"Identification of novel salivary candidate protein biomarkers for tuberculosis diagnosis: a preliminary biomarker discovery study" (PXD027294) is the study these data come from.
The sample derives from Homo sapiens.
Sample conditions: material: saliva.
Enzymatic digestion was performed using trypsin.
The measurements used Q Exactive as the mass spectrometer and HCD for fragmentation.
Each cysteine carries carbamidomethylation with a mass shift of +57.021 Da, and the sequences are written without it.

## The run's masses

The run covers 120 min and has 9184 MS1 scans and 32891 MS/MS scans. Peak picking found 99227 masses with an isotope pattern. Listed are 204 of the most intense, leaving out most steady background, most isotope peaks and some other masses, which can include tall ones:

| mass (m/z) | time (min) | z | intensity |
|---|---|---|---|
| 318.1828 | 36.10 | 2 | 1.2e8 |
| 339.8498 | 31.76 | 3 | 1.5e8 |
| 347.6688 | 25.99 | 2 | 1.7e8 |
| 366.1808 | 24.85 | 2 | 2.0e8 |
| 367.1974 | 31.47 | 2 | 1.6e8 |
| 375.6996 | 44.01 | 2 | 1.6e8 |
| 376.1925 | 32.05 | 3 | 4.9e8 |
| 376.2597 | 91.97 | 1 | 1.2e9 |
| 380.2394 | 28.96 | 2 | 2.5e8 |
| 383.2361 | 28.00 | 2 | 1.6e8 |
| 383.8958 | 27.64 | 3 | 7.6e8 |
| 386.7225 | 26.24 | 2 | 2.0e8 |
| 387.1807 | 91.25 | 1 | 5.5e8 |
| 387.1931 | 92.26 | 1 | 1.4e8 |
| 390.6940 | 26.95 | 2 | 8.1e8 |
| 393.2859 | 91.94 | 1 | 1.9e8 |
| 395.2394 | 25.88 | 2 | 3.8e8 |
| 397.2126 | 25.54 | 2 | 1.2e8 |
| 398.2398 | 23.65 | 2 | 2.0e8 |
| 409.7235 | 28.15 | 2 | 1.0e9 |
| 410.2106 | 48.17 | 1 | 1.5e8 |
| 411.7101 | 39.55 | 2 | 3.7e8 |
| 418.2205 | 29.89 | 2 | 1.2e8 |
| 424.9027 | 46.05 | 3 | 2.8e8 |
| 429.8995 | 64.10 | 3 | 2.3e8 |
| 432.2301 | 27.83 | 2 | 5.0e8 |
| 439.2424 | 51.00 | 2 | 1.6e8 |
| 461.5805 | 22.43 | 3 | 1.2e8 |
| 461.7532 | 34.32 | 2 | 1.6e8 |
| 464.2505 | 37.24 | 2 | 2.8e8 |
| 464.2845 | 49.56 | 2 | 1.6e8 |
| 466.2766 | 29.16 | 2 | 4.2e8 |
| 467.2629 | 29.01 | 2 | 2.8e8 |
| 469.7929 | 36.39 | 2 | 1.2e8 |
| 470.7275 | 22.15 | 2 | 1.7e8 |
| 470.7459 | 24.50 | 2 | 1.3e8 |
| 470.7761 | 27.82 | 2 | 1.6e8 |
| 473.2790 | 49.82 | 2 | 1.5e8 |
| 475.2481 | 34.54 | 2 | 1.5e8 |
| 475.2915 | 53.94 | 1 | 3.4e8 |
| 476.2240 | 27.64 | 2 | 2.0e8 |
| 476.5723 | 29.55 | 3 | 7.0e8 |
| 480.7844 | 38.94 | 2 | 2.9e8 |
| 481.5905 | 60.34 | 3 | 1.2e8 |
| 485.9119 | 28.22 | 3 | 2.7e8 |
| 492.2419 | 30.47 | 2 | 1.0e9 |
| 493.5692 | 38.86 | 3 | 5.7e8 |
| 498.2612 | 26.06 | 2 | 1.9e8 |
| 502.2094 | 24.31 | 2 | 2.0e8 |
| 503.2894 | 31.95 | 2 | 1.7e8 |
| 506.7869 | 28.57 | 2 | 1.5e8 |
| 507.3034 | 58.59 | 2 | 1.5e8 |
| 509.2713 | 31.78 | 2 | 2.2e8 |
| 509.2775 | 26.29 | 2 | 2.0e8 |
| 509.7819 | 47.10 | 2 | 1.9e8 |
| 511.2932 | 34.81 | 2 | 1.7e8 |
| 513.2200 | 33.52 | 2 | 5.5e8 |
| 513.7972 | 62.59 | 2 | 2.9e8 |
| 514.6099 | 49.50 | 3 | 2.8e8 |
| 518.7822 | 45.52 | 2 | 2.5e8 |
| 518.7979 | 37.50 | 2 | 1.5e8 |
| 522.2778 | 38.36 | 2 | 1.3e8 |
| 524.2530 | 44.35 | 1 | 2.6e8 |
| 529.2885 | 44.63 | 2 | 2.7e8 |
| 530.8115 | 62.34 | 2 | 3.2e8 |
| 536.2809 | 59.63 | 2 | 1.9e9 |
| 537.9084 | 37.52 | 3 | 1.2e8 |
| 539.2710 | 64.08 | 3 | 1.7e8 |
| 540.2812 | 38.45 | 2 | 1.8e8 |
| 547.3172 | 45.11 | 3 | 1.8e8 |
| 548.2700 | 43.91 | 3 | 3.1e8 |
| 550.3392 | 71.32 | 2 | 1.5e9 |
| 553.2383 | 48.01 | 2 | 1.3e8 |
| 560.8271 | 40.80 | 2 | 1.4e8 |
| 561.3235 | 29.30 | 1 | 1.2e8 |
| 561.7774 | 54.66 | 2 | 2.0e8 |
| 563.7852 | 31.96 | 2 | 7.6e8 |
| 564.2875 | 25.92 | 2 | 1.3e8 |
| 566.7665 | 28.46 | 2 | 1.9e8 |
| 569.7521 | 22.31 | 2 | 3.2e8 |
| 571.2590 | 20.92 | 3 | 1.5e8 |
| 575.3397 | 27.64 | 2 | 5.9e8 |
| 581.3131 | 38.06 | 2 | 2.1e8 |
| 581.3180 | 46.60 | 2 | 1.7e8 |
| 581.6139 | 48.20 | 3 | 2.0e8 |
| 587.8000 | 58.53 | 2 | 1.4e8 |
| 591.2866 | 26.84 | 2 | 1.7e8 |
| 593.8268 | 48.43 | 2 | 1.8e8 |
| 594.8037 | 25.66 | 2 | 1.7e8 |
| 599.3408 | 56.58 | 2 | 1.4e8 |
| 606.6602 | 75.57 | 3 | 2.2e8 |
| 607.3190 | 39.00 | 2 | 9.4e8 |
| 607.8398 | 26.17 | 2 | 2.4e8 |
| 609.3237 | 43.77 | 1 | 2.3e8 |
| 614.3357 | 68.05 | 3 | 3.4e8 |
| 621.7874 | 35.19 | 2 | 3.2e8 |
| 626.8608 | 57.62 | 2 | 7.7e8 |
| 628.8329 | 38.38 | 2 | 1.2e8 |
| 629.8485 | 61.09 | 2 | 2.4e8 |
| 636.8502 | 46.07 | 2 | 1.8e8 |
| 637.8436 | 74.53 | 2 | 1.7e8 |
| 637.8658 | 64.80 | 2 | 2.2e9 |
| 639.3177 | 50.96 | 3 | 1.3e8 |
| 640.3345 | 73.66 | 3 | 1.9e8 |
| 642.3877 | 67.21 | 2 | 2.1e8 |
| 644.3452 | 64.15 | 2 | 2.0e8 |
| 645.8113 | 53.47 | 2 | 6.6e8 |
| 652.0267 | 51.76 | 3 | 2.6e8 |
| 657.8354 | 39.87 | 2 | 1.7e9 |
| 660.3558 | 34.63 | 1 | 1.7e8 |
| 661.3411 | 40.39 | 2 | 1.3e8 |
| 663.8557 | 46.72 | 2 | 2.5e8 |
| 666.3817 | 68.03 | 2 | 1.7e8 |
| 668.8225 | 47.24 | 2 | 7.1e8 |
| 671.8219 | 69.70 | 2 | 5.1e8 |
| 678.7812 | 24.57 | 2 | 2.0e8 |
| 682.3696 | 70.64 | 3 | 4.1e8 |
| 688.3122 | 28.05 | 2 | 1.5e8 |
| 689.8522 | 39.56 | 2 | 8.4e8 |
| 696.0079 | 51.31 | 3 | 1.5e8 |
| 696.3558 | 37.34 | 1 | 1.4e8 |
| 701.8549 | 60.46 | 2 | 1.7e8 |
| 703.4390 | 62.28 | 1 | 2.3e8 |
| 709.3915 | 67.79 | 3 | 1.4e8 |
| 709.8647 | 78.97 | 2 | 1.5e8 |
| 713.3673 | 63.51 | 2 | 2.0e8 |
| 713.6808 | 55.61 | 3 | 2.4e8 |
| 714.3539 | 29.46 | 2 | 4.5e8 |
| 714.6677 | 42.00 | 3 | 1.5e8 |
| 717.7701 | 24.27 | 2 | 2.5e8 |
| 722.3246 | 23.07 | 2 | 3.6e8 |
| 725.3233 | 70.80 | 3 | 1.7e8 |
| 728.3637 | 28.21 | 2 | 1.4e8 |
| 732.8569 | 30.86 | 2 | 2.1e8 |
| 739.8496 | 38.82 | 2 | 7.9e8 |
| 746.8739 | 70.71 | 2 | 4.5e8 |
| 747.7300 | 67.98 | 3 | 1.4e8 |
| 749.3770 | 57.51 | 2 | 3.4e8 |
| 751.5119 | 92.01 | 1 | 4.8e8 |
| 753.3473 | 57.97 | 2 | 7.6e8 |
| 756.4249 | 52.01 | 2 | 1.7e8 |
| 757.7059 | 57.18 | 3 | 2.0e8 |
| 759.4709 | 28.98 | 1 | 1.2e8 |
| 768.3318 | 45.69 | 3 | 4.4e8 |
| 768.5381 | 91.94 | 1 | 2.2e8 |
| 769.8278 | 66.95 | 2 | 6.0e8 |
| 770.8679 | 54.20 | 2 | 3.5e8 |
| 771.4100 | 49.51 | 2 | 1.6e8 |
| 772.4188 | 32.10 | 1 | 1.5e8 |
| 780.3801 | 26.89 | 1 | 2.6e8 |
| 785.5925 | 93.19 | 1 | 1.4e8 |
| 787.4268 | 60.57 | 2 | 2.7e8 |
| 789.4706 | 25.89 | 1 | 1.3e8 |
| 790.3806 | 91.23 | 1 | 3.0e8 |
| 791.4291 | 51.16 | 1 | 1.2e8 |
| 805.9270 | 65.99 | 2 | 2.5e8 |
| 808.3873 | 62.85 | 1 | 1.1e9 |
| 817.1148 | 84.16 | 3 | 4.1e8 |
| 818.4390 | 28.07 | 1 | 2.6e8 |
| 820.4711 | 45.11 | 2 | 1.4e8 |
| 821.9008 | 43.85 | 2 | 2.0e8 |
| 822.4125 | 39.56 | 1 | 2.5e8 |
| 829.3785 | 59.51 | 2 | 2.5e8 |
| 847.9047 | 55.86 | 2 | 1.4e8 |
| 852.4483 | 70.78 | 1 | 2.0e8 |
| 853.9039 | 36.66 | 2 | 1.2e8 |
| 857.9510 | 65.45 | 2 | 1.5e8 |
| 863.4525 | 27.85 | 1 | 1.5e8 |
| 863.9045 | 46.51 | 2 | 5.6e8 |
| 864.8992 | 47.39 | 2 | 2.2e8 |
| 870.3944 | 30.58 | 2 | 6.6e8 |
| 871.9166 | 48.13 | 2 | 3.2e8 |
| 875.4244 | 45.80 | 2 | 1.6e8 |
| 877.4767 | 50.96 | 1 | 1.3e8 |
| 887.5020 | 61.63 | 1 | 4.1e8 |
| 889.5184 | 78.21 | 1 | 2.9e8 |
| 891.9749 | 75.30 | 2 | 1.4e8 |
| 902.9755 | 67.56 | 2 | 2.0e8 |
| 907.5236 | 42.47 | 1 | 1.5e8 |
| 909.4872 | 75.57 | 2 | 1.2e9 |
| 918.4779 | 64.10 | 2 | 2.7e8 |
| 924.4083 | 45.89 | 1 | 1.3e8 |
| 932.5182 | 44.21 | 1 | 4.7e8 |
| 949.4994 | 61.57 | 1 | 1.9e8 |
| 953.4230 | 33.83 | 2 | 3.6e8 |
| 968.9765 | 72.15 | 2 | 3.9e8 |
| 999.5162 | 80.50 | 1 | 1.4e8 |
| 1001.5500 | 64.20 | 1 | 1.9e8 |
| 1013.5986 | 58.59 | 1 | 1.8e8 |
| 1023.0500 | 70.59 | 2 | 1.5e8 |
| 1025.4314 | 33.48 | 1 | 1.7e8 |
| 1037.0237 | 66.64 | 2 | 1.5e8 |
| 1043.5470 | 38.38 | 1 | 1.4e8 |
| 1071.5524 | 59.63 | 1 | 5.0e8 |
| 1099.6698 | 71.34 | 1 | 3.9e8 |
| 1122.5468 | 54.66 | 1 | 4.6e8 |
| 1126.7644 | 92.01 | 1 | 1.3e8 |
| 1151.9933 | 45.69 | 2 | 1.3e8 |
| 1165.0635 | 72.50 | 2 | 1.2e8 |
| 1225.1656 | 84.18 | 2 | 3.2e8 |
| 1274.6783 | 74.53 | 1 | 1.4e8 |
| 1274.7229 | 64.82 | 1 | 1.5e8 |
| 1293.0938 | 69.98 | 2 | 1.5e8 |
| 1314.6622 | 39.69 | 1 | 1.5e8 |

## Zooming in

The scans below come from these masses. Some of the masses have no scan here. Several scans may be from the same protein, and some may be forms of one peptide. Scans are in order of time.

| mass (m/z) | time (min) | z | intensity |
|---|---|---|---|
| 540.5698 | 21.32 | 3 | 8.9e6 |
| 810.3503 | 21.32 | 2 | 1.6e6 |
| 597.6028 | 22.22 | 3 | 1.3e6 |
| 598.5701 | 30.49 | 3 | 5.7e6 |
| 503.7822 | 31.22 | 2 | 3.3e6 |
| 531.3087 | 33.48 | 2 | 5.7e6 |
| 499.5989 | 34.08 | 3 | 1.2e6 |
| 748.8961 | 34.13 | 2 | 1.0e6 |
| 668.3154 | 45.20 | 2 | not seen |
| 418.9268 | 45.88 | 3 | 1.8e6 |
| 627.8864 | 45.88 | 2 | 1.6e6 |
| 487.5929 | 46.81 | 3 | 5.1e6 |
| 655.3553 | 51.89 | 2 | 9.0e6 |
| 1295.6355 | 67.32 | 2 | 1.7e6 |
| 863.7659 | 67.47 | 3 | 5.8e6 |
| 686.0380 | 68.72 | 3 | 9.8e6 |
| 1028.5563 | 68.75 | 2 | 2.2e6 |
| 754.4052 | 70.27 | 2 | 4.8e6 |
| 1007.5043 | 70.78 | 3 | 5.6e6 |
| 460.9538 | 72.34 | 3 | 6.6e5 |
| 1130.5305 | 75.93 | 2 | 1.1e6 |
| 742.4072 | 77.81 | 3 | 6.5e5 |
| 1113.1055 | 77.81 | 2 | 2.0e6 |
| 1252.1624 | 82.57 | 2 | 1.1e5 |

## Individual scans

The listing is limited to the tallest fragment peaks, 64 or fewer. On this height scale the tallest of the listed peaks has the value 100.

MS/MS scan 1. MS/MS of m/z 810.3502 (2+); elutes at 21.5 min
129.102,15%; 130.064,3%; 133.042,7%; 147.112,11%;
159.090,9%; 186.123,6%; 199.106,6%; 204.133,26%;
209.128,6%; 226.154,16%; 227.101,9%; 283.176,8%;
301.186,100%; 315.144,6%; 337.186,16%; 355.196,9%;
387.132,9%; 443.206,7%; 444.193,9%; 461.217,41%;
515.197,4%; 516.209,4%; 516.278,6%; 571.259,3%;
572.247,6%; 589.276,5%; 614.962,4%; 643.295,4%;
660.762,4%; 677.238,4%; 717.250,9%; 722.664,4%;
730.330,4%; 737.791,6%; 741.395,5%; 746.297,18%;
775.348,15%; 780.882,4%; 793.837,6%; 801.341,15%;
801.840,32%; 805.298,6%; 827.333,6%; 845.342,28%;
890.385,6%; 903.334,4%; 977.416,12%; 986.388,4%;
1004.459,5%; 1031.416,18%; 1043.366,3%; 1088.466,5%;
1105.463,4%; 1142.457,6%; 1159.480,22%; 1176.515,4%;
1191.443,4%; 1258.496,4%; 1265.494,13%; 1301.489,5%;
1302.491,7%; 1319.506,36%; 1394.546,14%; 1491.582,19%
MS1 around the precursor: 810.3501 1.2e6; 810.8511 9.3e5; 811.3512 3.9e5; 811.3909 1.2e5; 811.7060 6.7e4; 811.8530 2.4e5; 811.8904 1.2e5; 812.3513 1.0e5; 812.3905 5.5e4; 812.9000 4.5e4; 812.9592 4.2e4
Peptide: KPECQSDWQCPGK (99%)
From: Antileukoproteinase (SLPI, P03973)
Ions assigned:
| m/z | ion |
|---|---|
| 147.11 | y1 |
| 204.13 | y2 |
| 301.19 | y3 |
| 461.22 | y4 |
| 589.28 | y5 |
| 775.35 | y6 |
| 890.39 | y7 |
| 977.42 | y8 |
| 1105.46 | y9 |
| 1265.49 | y10 |
| 1394.55 | y11 |
| 1491.58 | y12 |
| 746.30 | y12²⁺ |
| 226.15 | b2 |
| 355.20 | b3 |
| 643.30 | b5 |
| 730.33 | b6 |
| 845.34 | b7 |
| 1031.42 | b8 |
| 516.21 | b8²⁺ |
| 1159.48 | b9 |
| 1319.51 | b10 |
| 129.10 | y1-H2O |
| 186.12 | y2-H2O |
| 283.18 | y3-H2O |
| 443.21 | y4-H2O |
| 444.19 | y4-NH3 |
| 572.25 | y5-NH3 |
| 1088.47 | y9-NH3 |
| 737.79 | y12-NH3²⁺ |
| 209.13 | b2-NH3 |
| 337.19 | b3-H2O |
| 827.33 | b7-H2O |
| 1142.46 | b9-NH3 |
| 1301.49 | b10-H2O |
| 1302.49 | b10-NH3 |
| 801.34 | precursor-H2O²⁺ |
| 801.84 | precursor-NH3²⁺ |
| 199.11 | internal PE-CO |
| 227.10 | internal PE |
| 315.14 | internal WQ |
| 387.13 | internal PEC |
| 717.25 | internal PECQSD |
| 133.04 | imm C(cam) |
| 159.09 | imm W |

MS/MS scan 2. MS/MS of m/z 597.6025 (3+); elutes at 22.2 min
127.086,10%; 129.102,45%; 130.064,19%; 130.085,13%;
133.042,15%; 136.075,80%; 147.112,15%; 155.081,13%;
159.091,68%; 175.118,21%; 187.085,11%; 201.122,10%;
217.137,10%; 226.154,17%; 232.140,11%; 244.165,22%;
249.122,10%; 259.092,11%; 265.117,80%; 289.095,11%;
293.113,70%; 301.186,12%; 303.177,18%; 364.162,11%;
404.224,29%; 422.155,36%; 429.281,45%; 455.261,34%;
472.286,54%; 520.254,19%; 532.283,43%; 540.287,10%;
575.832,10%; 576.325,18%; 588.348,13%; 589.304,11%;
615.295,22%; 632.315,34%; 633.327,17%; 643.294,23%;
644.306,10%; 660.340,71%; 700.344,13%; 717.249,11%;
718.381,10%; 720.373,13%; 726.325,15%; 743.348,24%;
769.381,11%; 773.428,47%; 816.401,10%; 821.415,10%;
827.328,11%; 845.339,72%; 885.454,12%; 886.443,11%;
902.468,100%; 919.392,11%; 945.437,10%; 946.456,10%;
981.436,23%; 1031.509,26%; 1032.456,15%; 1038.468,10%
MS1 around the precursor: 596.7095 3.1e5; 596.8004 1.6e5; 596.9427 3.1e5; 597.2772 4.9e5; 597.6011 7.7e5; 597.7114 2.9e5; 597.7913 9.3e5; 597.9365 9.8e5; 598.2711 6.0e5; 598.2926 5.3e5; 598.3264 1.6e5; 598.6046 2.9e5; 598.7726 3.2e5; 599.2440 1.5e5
Peptide: KPECQSDWQCPGK(carb)K (40%)
From: Antileukoproteinase (SLPI, P03973), if the peptide is right
Ions assigned:
| m/z | ion |
|---|---|
| 147.11 | y1 |
| 472.29 | y4 |
| 632.32 | y5 |
| 946.46 | y7 |
| 226.15 | b2 |
| 845.34 | b7 |
| 129.10 | y1-H2O |
| 130.09 | y1-NH3 |
| 301.19 | y2-NH3 |
| 455.26 | y4-NH3 |
| 615.30 | y5-NH3 |
| 743.35 | y6-NH3 |
| 827.33 | b7-H2O |
| 717.25 | internal PECQSD |
| 133.04 | imm C(cam) |
| 159.09 | imm W |

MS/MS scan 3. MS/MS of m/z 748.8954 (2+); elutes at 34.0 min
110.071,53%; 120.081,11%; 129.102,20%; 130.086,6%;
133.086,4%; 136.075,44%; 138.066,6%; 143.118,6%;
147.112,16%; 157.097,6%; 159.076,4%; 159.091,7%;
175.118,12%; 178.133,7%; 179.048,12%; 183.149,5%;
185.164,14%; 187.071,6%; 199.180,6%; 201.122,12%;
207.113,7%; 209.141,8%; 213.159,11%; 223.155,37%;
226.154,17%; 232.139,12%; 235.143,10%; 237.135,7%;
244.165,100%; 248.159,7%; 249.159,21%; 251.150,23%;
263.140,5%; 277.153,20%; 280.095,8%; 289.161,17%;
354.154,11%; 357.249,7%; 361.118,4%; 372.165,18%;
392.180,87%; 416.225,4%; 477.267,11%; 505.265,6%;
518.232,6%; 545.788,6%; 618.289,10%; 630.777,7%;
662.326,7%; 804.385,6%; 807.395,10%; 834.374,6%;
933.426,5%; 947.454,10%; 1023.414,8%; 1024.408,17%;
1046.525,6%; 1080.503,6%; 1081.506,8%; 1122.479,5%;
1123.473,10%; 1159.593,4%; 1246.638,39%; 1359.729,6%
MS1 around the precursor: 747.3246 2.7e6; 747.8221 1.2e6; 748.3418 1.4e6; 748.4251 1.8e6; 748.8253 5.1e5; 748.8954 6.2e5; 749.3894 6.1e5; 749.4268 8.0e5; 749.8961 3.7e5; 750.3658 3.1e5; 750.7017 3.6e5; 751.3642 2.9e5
Peptide: HISLVLTDSQNNR (99%)
From: Desmoglein-3 (DSG3, P32926)
Ions assigned:
| m/z | ion |
|---|---|
| 175.12 | y1 |
| 289.16 | y2 |
| 618.29 | y5 |
| 834.37 | y7 |
| 947.45 | y8 |
| 1046.53 | y9 |
| 1159.59 | y10 |
| 1246.64 | y11 |
| 1359.73 | y12 |
| 251.15 | b2 |
| 223.16 | a2 |
| 110.07 | imm H |

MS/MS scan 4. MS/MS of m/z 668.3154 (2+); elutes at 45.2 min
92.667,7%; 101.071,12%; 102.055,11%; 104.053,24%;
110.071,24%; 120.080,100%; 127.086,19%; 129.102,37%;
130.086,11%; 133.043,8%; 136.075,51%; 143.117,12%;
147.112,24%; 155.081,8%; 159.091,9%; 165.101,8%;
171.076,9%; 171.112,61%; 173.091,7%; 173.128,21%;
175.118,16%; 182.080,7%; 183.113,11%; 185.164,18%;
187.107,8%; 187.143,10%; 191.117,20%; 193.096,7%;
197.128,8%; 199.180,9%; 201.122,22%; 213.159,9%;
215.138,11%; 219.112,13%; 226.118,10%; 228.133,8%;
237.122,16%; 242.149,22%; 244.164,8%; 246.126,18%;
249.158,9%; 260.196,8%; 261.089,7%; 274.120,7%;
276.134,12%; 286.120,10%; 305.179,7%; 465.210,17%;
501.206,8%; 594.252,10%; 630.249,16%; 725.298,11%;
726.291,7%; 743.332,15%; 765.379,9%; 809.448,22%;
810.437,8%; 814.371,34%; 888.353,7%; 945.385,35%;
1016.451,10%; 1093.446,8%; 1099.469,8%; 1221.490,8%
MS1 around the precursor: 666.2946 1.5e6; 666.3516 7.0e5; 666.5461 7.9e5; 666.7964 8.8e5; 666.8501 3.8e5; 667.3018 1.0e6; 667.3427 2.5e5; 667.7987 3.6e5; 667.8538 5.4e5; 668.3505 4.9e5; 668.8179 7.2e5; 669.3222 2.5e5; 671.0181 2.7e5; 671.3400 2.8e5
Peptide: FSHEEIAMATVT (75%)
From: Fructose-bisphosphate aldolase A (ALDOA, P04075), if the peptide is right
Ions assigned:
| m/z | ion |
|---|---|
| 501.21 | b4 |
| 630.25 | b5 |
| 743.33 | b6 |
| 814.37 | b7 |
| 1016.45 | b9 |
| 102.06 | y1-H2O |
| 201.12 | y2-H2O |
| 1099.47 | b10-H2O |
| 274.12 | internal AMA |
| 104.05 | imm M |
| 110.07 | imm H |
| 120.08 | imm F |

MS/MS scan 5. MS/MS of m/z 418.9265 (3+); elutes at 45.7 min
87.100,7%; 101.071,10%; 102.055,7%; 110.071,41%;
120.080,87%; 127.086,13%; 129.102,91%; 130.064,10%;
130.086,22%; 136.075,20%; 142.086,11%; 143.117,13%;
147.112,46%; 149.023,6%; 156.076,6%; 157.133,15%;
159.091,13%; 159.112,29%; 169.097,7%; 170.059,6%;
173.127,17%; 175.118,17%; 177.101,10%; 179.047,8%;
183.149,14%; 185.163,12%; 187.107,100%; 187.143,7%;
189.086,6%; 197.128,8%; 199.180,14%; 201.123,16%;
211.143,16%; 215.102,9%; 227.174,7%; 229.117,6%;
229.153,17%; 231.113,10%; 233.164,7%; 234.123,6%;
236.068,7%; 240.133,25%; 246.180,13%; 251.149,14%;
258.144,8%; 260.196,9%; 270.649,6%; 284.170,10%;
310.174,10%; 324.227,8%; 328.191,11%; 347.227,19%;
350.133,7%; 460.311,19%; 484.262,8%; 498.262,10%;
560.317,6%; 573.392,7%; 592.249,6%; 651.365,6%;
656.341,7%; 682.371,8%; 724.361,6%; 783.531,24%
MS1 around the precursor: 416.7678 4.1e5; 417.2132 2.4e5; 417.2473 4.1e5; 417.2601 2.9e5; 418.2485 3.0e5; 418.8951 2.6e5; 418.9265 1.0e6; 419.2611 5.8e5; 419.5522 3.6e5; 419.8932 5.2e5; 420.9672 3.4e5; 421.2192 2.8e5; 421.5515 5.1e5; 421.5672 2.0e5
Peptide: DVEKPLILTVK (99%)
From: Desmoglein-3 (DSG3, P32926)
Ions assigned:
| m/z | ion |
|---|---|
| 147.11 | y1 |
| 246.18 | y2 |
| 347.23 | y3 |
| 460.31 | y4 |
| 573.39 | y5 |
| 783.53 | y7 |
| 215.10 | b2 |
| 682.37 | b6 |
| 129.10 | y1-H2O |
| 130.09 | y1-NH3 |
| 229.15 | y2-NH3 |
| 187.11 | a2 |
| 324.23 | internal PLI |
| 102.06 | imm E |

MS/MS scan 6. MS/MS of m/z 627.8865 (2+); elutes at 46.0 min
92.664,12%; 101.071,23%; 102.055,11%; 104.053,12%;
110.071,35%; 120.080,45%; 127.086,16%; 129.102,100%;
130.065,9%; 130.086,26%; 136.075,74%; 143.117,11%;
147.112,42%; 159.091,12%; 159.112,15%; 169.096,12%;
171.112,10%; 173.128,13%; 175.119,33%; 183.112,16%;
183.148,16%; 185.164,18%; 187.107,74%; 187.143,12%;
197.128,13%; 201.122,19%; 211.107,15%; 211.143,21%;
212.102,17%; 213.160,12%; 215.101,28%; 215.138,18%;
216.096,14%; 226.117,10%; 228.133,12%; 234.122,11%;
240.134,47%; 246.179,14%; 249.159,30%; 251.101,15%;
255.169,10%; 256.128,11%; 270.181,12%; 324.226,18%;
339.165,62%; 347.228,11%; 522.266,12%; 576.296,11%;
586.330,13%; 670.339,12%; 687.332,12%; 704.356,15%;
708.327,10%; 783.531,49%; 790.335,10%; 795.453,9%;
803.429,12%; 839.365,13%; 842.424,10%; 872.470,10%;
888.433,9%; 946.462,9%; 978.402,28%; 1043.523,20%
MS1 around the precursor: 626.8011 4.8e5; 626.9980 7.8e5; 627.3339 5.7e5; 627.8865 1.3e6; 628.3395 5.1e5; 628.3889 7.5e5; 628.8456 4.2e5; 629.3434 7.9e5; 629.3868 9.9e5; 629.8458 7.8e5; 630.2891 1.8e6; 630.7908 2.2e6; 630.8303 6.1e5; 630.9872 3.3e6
The same neutral mass as scan 5, in a different charge state and at about the same time. The peaks in common include scan 5's b2, y1, y2, y3 and y7.
Peptide: DVEKPLILTVK (99%)
From: Desmoglein-3 (DSG3, P32926)
Ions assigned:
| m/z | ion |
|---|---|
| 147.11 | y1 |
| 246.18 | y2 |
| 347.23 | y3 |
| 783.53 | y7 |
| 215.10 | b2 |
| 795.45 | b7 |
| 129.10 | y1-H2O |
| 130.09 | y1-NH3 |
| 187.11 | a2 |
| 102.06 | imm E |

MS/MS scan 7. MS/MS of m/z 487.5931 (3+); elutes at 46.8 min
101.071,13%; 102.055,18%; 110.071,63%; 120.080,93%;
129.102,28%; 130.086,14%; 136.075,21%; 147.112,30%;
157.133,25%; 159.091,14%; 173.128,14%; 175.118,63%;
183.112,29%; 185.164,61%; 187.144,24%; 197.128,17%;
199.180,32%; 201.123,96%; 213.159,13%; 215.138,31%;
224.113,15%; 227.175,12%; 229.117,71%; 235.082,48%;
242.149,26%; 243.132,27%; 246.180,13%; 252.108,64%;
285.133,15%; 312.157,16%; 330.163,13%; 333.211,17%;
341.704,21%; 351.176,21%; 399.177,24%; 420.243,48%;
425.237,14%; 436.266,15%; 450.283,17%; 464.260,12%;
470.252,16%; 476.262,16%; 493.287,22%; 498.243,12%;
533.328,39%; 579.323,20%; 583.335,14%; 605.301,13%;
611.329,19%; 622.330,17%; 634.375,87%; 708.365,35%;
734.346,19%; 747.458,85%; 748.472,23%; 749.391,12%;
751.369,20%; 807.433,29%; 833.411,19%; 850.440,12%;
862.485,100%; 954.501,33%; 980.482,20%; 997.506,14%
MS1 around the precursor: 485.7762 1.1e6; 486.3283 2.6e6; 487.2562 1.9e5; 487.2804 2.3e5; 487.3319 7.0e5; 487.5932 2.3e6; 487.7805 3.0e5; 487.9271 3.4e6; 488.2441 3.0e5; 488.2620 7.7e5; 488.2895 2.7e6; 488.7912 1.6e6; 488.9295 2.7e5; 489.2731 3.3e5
Peptide: LVNHFVEEFK(carb)R (90%)
From: Heat shock 70 kDa protein 1A (HSPA1A, P0DMV8)
Ions assigned:
| m/z | ion |
|---|---|
| 175.12 | y1 |
| 493.29 | y3 |
| 622.33 | y4 |
| 751.37 | y5 |
| 850.44 | y6 |
| 997.51 | y7 |
| 213.16 | b2 |
| 464.26 | b4 |
| 611.33 | b5 |
| 476.26 | y3-NH3 |
| 605.30 | y4-NH3 |
| 734.35 | y5-NH3 |
| 833.41 | y6-NH3 |
| 980.48 | y7-NH3 |
| 185.16 | a2 |
| 436.27 | a4 |
| 583.34 | a5 |
| 351.18 | internal VNH |
| 399.18 | internal NHF |
| 498.24 | internal VNHF |
| 102.06 | imm E |
| 110.07 | imm H |
| 120.08 | imm F |

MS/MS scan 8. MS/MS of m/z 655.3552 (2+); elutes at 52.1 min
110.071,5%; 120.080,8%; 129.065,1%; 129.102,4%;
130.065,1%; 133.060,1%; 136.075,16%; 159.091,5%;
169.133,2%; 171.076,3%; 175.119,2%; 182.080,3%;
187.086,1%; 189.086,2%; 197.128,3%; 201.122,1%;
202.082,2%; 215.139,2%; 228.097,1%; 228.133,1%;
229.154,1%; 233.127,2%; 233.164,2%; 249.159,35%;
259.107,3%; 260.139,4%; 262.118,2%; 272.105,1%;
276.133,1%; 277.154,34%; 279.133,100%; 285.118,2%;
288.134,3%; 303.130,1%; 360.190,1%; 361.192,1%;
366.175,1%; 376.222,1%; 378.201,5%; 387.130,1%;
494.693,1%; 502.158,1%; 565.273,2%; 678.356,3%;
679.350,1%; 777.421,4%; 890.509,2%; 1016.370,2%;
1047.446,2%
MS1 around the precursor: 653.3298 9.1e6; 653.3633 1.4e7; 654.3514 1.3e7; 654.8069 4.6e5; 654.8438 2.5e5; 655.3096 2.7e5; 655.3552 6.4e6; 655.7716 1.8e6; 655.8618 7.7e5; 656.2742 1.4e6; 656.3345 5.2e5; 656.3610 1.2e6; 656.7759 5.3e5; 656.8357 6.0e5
Peptide: AQIHDLVLVGGST (65%)
From: Heat shock 70 kDa protein 1A (HSPA1A, P0DMV8), if the peptide is right
Ions assigned:
| m/z | ion |
|---|---|
| 565.27 | b5 |
| 678.36 | b6 |
| 777.42 | b7 |
| 890.51 | b8 |
| 189.09 | y2-H2O |
| 303.13 | y4-H2O |
| 110.07 | imm H |

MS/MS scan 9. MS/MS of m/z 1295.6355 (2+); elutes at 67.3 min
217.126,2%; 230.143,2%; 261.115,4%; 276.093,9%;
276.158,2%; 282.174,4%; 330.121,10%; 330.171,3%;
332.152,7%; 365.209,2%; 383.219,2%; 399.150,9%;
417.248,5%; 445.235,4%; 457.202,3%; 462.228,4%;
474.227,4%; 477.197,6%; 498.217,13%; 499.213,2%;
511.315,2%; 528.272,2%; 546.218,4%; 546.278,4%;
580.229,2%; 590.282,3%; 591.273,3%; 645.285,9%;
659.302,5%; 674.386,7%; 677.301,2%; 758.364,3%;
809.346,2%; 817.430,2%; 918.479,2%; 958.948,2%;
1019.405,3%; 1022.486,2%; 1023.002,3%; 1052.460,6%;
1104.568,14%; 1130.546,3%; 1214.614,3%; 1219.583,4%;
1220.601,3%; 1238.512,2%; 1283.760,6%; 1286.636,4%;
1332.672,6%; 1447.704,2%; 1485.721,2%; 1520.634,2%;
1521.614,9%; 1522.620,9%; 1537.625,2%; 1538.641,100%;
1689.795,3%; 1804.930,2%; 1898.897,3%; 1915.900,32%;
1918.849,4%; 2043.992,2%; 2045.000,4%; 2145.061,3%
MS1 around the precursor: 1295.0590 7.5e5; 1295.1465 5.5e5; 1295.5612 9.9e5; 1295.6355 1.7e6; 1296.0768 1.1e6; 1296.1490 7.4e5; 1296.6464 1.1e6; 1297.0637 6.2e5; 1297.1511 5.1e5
Peptide: YPALTKPENQDIDWTLLEGETR selected as M+1 (90%)
From: Plastin-3 (PLS3, P13797)
Ions assigned:
| m/z | ion |
|---|---|
| 462.23 | y4 |
| 591.27 | y5 |
| 817.43 | y7 |
| 918.48 | y8 |
| 1104.57 | y9 |
| 1219.58 | y10 |
| 1332.67 | y11 |
| 1447.70 | y12 |
| 1689.80 | y14 |
| 1915.90 | y16 |
| 2043.99 | y17 |
| 1022.49 | y17²⁺ |
| 2145.06 | y18 |
| 674.39 | b6 |
| 1485.72 | b13 |
| 1898.90 | y16-NH3 |
| 528.27 | b5-H2O |
| 1286.64 | precursor-NH3²⁺ |
| 2045.00 | y17 M+1 |

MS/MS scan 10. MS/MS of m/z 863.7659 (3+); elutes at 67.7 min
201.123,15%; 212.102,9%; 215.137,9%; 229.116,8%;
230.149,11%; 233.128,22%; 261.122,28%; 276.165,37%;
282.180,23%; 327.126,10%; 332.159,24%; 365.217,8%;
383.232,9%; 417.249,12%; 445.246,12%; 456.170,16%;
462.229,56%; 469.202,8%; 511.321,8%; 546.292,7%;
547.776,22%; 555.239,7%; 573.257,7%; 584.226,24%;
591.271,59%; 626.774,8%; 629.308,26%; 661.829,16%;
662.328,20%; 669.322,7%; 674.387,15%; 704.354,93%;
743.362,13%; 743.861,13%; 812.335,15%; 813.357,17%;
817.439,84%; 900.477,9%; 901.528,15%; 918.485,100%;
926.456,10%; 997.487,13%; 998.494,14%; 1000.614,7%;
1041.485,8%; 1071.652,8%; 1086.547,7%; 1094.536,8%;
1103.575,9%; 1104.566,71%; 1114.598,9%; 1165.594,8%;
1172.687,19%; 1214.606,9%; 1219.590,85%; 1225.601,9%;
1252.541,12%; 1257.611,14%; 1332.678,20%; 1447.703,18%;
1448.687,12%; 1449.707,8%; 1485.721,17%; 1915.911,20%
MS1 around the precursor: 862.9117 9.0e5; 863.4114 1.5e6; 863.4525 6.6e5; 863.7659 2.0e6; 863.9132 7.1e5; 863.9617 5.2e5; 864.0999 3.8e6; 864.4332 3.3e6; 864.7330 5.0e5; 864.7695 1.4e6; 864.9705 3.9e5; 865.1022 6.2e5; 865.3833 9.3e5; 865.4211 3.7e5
Peptide: YPALTKPENQDIDWTLLEGETR (99%)
From: Plastin-3 (PLS3, P13797)
Ions assigned:
| m/z | ion |
|---|---|
| 276.17 | y2 |
| 462.23 | y4 |
| 591.27 | y5 |
| 704.35 | y6 |
| 817.44 | y7 |
| 918.49 | y8 |
| 1104.57 | y9 |
| 1219.59 | y10 |
| 1332.68 | y11 |
| 1447.70 | y12 |
| 1915.91 | y16 |
| 261.12 | b2 |
| 332.16 | b3 |
| 445.25 | b4 |
| 546.29 | b5 |
| 674.39 | b6 |
| 900.48 | b8 |
| 1257.61 | b11 |
| 629.31 | b11²⁺ |
| 1485.72 | b13 |
| 743.36 | b13²⁺ |
| 573.26 | y5-H2O |
| 1086.55 | y9-H2O |
| 997.49 | b9-NH3 |
| 233.13 | a2 |
| 417.25 | a4 |
| 201.12 | internal DI-CO |
| 215.14 | internal LT |
| 229.12 | internal DI |
| 230.15 | internal TK |
| 282.18 | internal PAL |
| 469.20 | internal PENQ |
| 511.32 | internal PALTK |
| 584.23 | internal PENQD |
| 743.86 | b13²⁺ M+1 |
| 998.49 | b9-NH3 M+1 |

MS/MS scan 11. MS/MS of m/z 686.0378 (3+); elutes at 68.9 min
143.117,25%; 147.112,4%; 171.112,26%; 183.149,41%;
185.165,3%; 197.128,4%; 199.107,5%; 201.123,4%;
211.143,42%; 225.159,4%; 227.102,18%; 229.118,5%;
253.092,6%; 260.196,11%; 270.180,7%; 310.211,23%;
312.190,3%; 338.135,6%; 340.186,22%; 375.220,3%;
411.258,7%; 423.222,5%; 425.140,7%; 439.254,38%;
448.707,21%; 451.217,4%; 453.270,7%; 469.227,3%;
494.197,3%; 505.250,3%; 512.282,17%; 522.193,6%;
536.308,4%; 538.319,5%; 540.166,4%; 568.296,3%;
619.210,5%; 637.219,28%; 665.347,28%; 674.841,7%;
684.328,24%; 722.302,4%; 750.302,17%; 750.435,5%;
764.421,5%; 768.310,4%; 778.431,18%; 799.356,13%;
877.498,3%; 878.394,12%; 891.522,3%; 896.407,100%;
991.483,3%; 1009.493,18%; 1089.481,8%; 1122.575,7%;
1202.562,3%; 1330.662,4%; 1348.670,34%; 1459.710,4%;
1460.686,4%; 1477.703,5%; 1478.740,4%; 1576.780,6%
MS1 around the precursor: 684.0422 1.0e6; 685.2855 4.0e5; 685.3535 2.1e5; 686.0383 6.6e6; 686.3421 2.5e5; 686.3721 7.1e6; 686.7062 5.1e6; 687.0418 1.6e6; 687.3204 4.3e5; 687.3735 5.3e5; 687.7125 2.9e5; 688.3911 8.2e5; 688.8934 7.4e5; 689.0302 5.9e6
Peptide: GIVPIVEPEILPDGDHDLK (99%)
From: Fructose-bisphosphate aldolase A (ALDOA, P04075) (or a close relative)
Ions assigned:
| m/z | ion |
|---|---|
| 147.11 | y1 |
| 260.20 | y2 |
| 375.22 | y3 |
| 512.28 | y4 |
| 684.33 | y6 |
| 799.36 | y7 |
| 896.41 | y8 |
| 448.71 | y8²⁺ |
| 1009.49 | y9 |
| 505.25 | y9²⁺ |
| 1122.58 | y10 |
| 1348.67 | y12 |
| 674.84 | y12²⁺ |
| 1477.70 | y13 |
| 1576.78 | y14 |
| 171.11 | b2 |
| 270.18 | b3 |
| 878.39 | y8-H2O |
| 991.48 | y9-H2O |
| 1330.66 | y12-H2O |
| 1459.71 | y13-H2O |
| 1460.69 | y13-NH3 |
| 143.12 | a2 |
| 183.15 | internal PI-CO |
| 197.13 | internal VP |
| 199.11 | internal EP-CO |
| 201.12 | internal VE-CO |
| 211.14 | internal PI |
| 227.10 | internal EP |
| 229.12 | internal VE |
| 253.09 | internal DH |
| 310.21 | internal IVP |
| 340.19 | internal PEI |
| 425.14 | internal DGDH |
| 439.25 | internal PIVE |
| 453.27 | internal PEIL |
| 469.23 | internal EPEI |
| 522.19 | internal PDGDH |
| 536.31 | internal PIVEP |
| 637.22 | internal PDGDHD |
| 665.35 | internal PIVEPE |

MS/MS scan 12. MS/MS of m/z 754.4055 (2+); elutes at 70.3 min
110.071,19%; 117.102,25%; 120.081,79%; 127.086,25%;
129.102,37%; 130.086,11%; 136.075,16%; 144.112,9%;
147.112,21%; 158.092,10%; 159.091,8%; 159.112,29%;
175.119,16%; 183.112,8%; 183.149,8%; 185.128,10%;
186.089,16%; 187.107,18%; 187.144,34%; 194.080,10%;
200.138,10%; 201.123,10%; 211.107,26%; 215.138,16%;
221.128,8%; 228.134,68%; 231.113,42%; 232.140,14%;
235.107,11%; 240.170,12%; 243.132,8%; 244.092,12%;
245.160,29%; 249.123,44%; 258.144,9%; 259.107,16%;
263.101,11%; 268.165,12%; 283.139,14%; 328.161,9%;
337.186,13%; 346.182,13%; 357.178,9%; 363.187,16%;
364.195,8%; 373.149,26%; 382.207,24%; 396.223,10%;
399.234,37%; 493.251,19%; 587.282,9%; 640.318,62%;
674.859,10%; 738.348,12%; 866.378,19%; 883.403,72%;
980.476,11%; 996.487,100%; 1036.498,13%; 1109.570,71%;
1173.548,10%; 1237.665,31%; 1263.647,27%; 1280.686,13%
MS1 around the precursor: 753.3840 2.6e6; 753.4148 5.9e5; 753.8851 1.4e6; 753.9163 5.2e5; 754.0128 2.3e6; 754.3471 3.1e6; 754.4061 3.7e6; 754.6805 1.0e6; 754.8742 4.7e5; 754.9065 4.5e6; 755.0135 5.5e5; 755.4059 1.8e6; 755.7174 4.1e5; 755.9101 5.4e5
Peptide: VQK(carb)LLQDFFNGR (90%)
From: Heat shock 70 kDa protein 1A (HSPA1A, P0DMV8)
Ions assigned:
| m/z | ion |
|---|---|
| 175.12 | y1 |
| 232.14 | y2 |
| 346.18 | y3 |
| 493.25 | y4 |
| 640.32 | y5 |
| 883.40 | y7 |
| 996.49 | y8 |
| 1109.57 | y9 |
| 228.13 | b2 |
| 399.23 | b3 |
| 158.09 | y1-NH3 |
| 866.38 | y7-NH3 |
| 1263.65 | y10-NH3 |
| 211.11 | b2-NH3 |
| 382.21 | b3-NH3 |
| 200.14 | a2 |
| 235.11 | internal DF-CO |
| 244.09 | internal QD |
| 263.10 | internal DF |
| 357.18 | internal LQD |
| 120.08 | imm F |

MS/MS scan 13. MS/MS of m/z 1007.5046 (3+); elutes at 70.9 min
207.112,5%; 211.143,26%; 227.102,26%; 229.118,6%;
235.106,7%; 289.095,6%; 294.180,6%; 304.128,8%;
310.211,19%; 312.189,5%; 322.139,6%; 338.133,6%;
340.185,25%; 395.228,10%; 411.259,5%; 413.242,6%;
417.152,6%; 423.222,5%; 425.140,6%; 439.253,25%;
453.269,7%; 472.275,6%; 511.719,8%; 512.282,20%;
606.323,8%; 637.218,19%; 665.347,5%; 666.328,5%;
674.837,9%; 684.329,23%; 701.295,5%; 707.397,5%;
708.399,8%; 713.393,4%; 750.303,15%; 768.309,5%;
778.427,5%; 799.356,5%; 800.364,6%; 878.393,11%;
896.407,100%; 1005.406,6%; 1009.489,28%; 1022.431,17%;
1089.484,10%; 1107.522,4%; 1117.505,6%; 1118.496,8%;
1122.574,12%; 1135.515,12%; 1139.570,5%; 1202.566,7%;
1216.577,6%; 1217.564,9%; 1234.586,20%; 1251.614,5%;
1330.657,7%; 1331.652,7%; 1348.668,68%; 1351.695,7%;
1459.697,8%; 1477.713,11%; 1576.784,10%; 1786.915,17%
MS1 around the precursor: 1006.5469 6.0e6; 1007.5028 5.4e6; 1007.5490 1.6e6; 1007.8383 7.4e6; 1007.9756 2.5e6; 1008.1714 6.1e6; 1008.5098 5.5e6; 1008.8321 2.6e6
Relative to scan 11, this peptide measures about 964.40 Da heavier. Shared peaks include that scan's y7, y8, y9, y10, y12, y12²⁺, y13 and y14. Moved by the same mass: that scan's b2 to 1135.52 (b10 here), b3 to 1234.59 (b11 here).
Peptide: YASICQQNGIVPIVEPEILPDGDHDLK (99%)
From: Fructose-bisphosphate aldolase A (ALDOA, P04075) (or a close relative)
Ions assigned:
| m/z | ion |
|---|---|
| 512.28 | y4 |
| 684.33 | y6 |
| 799.36 | y7 |
| 896.41 | y8 |
| 1009.49 | y9 |
| 1122.57 | y10 |
| 1251.61 | y11 |
| 1348.67 | y12 |
| 674.84 | y12²⁺ |
| 1477.71 | y13 |
| 1576.78 | y14 |
| 1786.92 | y16 |
| 235.11 | b2 |
| 322.14 | b3 |
| 1022.43 | b9 |
| 1135.52 | b10 |
| 1234.59 | b11 |
| 878.39 | y8-H2O |
| 1330.66 | y12-H2O |
| 1459.70 | y13-H2O |
| 304.13 | b3-H2O |
| 1005.41 | b9-NH3 |
| 1117.51 | b10-H2O |
| 1118.50 | b10-NH3 |
| 1216.58 | b11-H2O |
| 1217.56 | b11-NH3 |
| 207.11 | a2 |
| 1107.52 | a10 |
| 211.14 | internal PI |
| 227.10 | internal EP |
| 229.12 | internal VE |
| 289.10 | internal CQ |
| 310.21 | internal IVP |
| 340.19 | internal PEI |
| 417.15 | internal CQQ |
| 425.14 | internal DGDH |
| 439.25 | internal PIVE |
| 453.27 | internal PEIL |
| 637.22 | internal PDGDHD |
| 665.35 | internal PIVEPE |
| 1331.65 | y12-H2O M+1 |

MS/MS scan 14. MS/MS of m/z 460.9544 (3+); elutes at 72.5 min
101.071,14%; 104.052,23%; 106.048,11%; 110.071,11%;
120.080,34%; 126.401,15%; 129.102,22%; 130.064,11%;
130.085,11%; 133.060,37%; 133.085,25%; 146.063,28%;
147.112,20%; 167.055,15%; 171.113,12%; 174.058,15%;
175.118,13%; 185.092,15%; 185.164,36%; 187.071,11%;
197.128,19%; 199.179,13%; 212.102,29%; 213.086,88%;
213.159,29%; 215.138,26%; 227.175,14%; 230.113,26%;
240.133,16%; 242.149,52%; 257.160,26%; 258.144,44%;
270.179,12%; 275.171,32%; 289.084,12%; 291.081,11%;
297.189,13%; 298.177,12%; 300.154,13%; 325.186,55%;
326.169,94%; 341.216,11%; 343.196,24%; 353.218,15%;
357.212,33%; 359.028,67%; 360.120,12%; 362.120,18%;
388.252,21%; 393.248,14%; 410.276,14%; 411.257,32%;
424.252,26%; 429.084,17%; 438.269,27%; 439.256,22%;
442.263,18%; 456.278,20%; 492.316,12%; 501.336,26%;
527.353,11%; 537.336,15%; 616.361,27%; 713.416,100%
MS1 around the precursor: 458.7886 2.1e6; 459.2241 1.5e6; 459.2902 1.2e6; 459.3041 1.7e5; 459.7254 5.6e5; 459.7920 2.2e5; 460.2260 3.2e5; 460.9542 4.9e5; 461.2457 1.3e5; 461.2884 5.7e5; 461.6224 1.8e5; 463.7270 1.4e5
Peptide: VLGATLLPDLIQK (99%)
From: Puromycin-sensitive aminopeptidase (NPEPPS, P55786)
Ions assigned:
| m/z | ion |
|---|---|
| 147.11 | y1 |
| 275.17 | y2 |
| 388.25 | y3 |
| 501.34 | y4 |
| 616.36 | y5 |
| 713.42 | y6 |
| 357.21 | y6²⁺ |
| 213.16 | b2 |
| 270.18 | b3 |
| 341.22 | b4 |
| 442.26 | b5 |
| 129.10 | y1-H2O |
| 130.09 | y1-NH3 |
| 257.16 | y2-H2O |
| 258.14 | y2-NH3 |
| 424.25 | b5-H2O |
| 537.34 | b6-H2O |
| 185.16 | a2 |
| 212.10 | internal GAT-H2O |
| 230.11 | internal GAT |
| 242.15 | internal LGA |
| 326.17 | internal LPD |
| 343.20 | internal LGAT |
| 101.07 | imm Q |

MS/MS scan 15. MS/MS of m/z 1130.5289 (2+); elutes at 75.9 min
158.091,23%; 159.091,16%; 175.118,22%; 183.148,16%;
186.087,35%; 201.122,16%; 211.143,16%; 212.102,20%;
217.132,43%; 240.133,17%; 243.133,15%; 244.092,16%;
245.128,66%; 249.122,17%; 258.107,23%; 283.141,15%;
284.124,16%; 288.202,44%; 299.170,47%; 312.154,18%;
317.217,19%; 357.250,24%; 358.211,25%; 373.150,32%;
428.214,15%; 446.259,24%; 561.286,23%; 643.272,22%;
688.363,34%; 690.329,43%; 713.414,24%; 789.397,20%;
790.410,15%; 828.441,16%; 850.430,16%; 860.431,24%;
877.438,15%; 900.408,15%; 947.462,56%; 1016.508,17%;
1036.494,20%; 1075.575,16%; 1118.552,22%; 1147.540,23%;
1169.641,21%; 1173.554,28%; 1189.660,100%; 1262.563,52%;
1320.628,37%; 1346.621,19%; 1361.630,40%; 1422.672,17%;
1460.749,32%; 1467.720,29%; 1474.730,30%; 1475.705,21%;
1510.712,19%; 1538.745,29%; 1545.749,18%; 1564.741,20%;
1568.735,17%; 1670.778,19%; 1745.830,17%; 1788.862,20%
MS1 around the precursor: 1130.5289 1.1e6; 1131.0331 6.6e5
Peptide: NALES(fo)YAFNM(ox)KSAVEDEGLK (70%); else NALESYAFNM(ox)K(fo)SAVEDEGLK (15%)
From: Heat shock 70 kDa protein 1A (HSPA1A, P0DMV8)
Ions assigned, taking the likeliest candidate:
| m/z | ion |
|---|---|
| 317.22 | y3 |
| 446.26 | y4 |
| 561.29 | y5 |
| 690.33 | y6 |
| 789.40 | y7 |
| 860.43 | y8 |
| 947.46 | y9 |
| 186.09 | b2 |
| 299.17 | b3 |
| 428.21 | b4 |
| 158.09 | a2 |

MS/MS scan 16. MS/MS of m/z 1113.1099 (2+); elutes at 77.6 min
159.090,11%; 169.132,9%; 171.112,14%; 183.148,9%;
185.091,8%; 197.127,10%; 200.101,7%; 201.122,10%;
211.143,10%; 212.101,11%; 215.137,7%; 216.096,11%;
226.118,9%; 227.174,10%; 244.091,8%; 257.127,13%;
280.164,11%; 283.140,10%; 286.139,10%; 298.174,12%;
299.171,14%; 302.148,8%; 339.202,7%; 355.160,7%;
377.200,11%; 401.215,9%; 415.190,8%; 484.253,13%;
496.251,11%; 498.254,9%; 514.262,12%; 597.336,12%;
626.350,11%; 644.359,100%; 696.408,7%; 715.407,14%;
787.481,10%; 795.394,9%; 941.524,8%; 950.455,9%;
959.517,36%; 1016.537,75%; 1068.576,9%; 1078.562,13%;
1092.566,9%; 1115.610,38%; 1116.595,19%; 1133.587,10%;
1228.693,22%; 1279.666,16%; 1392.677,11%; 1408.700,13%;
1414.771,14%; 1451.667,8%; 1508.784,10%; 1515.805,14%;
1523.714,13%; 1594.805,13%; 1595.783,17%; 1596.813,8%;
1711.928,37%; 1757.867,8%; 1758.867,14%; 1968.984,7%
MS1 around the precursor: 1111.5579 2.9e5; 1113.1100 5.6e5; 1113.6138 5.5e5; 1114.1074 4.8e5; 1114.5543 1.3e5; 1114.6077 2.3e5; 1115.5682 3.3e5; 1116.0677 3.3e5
Peptide: VAQNTPVTWLVGPFAPGITEK (90%)
From: Perilipin-3 (PLIN3, O60664)
Ions assigned:
| m/z | ion |
|---|---|
| 377.20 | y3 |
| 644.36 | y6 |
| 715.41 | y7 |
| 959.52 | y9 |
| 1016.54 | y10 |
| 1115.61 | y11 |
| 1228.69 | y12 |
| 1414.77 | y13 |
| 1515.81 | y14 |
| 1711.93 | y16 |
| 171.11 | b2 |
| 299.17 | b3 |
| 514.26 | b5 |
| 626.35 | y6-H2O |
| 496.25 | b5-H2O |
| 1092.57 | b10-H2O |
| 169.13 | internal PV-CO |
| 197.13 | internal PV |
| 200.10 | internal AQ |
| 201.12 | internal VT |
| 215.14 | internal IT |
| 216.10 | internal NT |
| 226.12 | internal APG |
| 280.16 | internal TPV-H2O |
| 298.17 | internal TPV |
| 302.15 | internal GPF |
| 339.20 | internal APGI |
| 401.22 | internal TWL |
| 415.19 | internal AQNT |
| 484.25 | internal PVTW |
| 498.25 | internal PGITE |
| 597.34 | internal PVTWL |
| 696.41 | internal PVTWLV |
| 159.09 | imm W |

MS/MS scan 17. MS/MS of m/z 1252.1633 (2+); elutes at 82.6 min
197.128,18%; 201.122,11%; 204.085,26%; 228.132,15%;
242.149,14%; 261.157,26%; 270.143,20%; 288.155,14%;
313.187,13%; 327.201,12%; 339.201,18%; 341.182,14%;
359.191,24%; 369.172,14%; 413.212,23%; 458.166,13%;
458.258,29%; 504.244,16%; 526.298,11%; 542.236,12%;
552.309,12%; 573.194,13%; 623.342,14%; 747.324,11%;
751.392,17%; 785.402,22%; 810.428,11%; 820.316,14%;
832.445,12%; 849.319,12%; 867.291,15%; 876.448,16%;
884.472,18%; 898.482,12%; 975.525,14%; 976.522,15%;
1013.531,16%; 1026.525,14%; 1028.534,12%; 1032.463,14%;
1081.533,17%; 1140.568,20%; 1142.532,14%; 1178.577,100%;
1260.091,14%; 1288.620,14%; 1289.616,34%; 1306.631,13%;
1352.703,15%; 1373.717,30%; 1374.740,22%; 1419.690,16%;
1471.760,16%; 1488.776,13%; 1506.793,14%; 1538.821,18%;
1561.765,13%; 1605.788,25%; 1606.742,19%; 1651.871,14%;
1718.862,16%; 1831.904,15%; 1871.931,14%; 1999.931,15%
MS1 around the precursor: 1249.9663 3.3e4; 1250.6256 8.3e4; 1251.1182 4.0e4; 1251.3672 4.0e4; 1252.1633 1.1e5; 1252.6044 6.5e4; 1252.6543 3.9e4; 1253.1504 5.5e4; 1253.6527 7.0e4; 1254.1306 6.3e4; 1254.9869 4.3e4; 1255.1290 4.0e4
Peptide: SSLAVVDLIDAIQPGCINYDLVK (90%)
From: Plastin-3 (PLS3, P13797)
Ions assigned:
| m/z | ion |
|---|---|
| 751.39 | y6 |
| 1081.53 | y9 |
| 1178.58 | y10 |
| 1306.63 | y11 |
| 1605.79 | y14 |
| 1718.86 | y15 |
| 288.16 | b3 |
| 359.19 | b4 |
| 458.26 | b5 |
| 1013.53 | b10 |
| 1288.62 | y11-H2O |
| 1289.62 | y11-NH3 |
| 270.14 | b3-H2O |
| 341.18 | b4-H2O |
| 313.19 | internal AIQ |
| 339.20 | internal IQP |
| 542.24 | internal PGCIN |

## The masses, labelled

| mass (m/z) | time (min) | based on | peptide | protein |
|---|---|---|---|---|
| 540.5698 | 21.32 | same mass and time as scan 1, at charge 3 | KPECQSDWQCPGK | SLPI |
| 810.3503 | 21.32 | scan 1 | KPECQSDWQCPGK | SLPI |
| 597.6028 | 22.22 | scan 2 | KPECQSDWQCPGK(carb)K (only a guess) | SLPI, if the peptide is right |
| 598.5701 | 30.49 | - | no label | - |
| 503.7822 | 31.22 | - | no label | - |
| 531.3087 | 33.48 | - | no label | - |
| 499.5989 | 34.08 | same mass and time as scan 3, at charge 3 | HISLVLTDSQNNR | DSG3 |
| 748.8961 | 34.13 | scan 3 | HISLVLTDSQNNR | DSG3 |
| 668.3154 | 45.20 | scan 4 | FSHEEIAMATVT (uncertain) | ALDOA, if the peptide is right |
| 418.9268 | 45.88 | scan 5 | DVEKPLILTVK | DSG3 |
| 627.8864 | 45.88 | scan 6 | DVEKPLILTVK | DSG3 |
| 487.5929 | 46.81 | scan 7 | LVNHFVEEFK(carb)R | HSPA1A |
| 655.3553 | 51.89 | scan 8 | AQIHDLVLVGGST (uncertain) | HSPA1A, if the peptide is right |
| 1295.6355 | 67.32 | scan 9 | YPALTKPENQDIDWTLLEGETR selected as M+1 | PLS3 |
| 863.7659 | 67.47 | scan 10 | YPALTKPENQDIDWTLLEGETR | PLS3 |
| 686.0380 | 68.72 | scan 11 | GIVPIVEPEILPDGDHDLK | ALDOA (or a close relative) |
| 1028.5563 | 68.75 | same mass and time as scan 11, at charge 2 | GIVPIVEPEILPDGDHDLK | ALDOA (or a close relative) |
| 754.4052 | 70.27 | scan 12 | VQK(carb)LLQDFFNGR | HSPA1A |
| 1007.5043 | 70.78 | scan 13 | YASICQQNGIVPIVEPEILPDGDHDLK | ALDOA (or a close relative) |
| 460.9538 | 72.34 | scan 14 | VLGATLLPDLIQK | NPEPPS |
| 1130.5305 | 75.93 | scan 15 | NALES(fo)YAFNM(ox)KSAVEDEGLK (site uncertain) | HSPA1A |
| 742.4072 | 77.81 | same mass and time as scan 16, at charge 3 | VAQNTPVTWLVGPFAPGITEK | PLIN3 |
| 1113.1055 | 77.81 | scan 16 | VAQNTPVTWLVGPFAPGITEK | PLIN3 |
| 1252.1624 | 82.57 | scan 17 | SSLAVVDLIDAIQPGCINYDLVK | PLS3 |

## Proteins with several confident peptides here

- Scans 3, 5 and 6: 2 peptides of Desmoglein-3 (DSG3, P32926). These scans cover residues 136-146 and 563-575 of its 999 residues.
- Scans 7, 12 and 15: 3 peptides of Heat shock 70 kDa protein 1A (HSPA1A, P0DMV8). These scans cover residues 237-247, 346-357 and 540-559 of its 641 residues. Scan 8 may belong here too.
- Scans 9, 10 and 17: 2 peptides of Plastin-3 (PLS3, P13797). These scans cover residues 377-398 and 551-573 of its 630 residues.
- Scans 11 and 13: 2 peptides of Fructose-bisphosphate aldolase A (ALDOA, P04075). These scans cover residues 174-200 of its 364 residues. Each could also come from a close relative. Scan 4 may belong here too.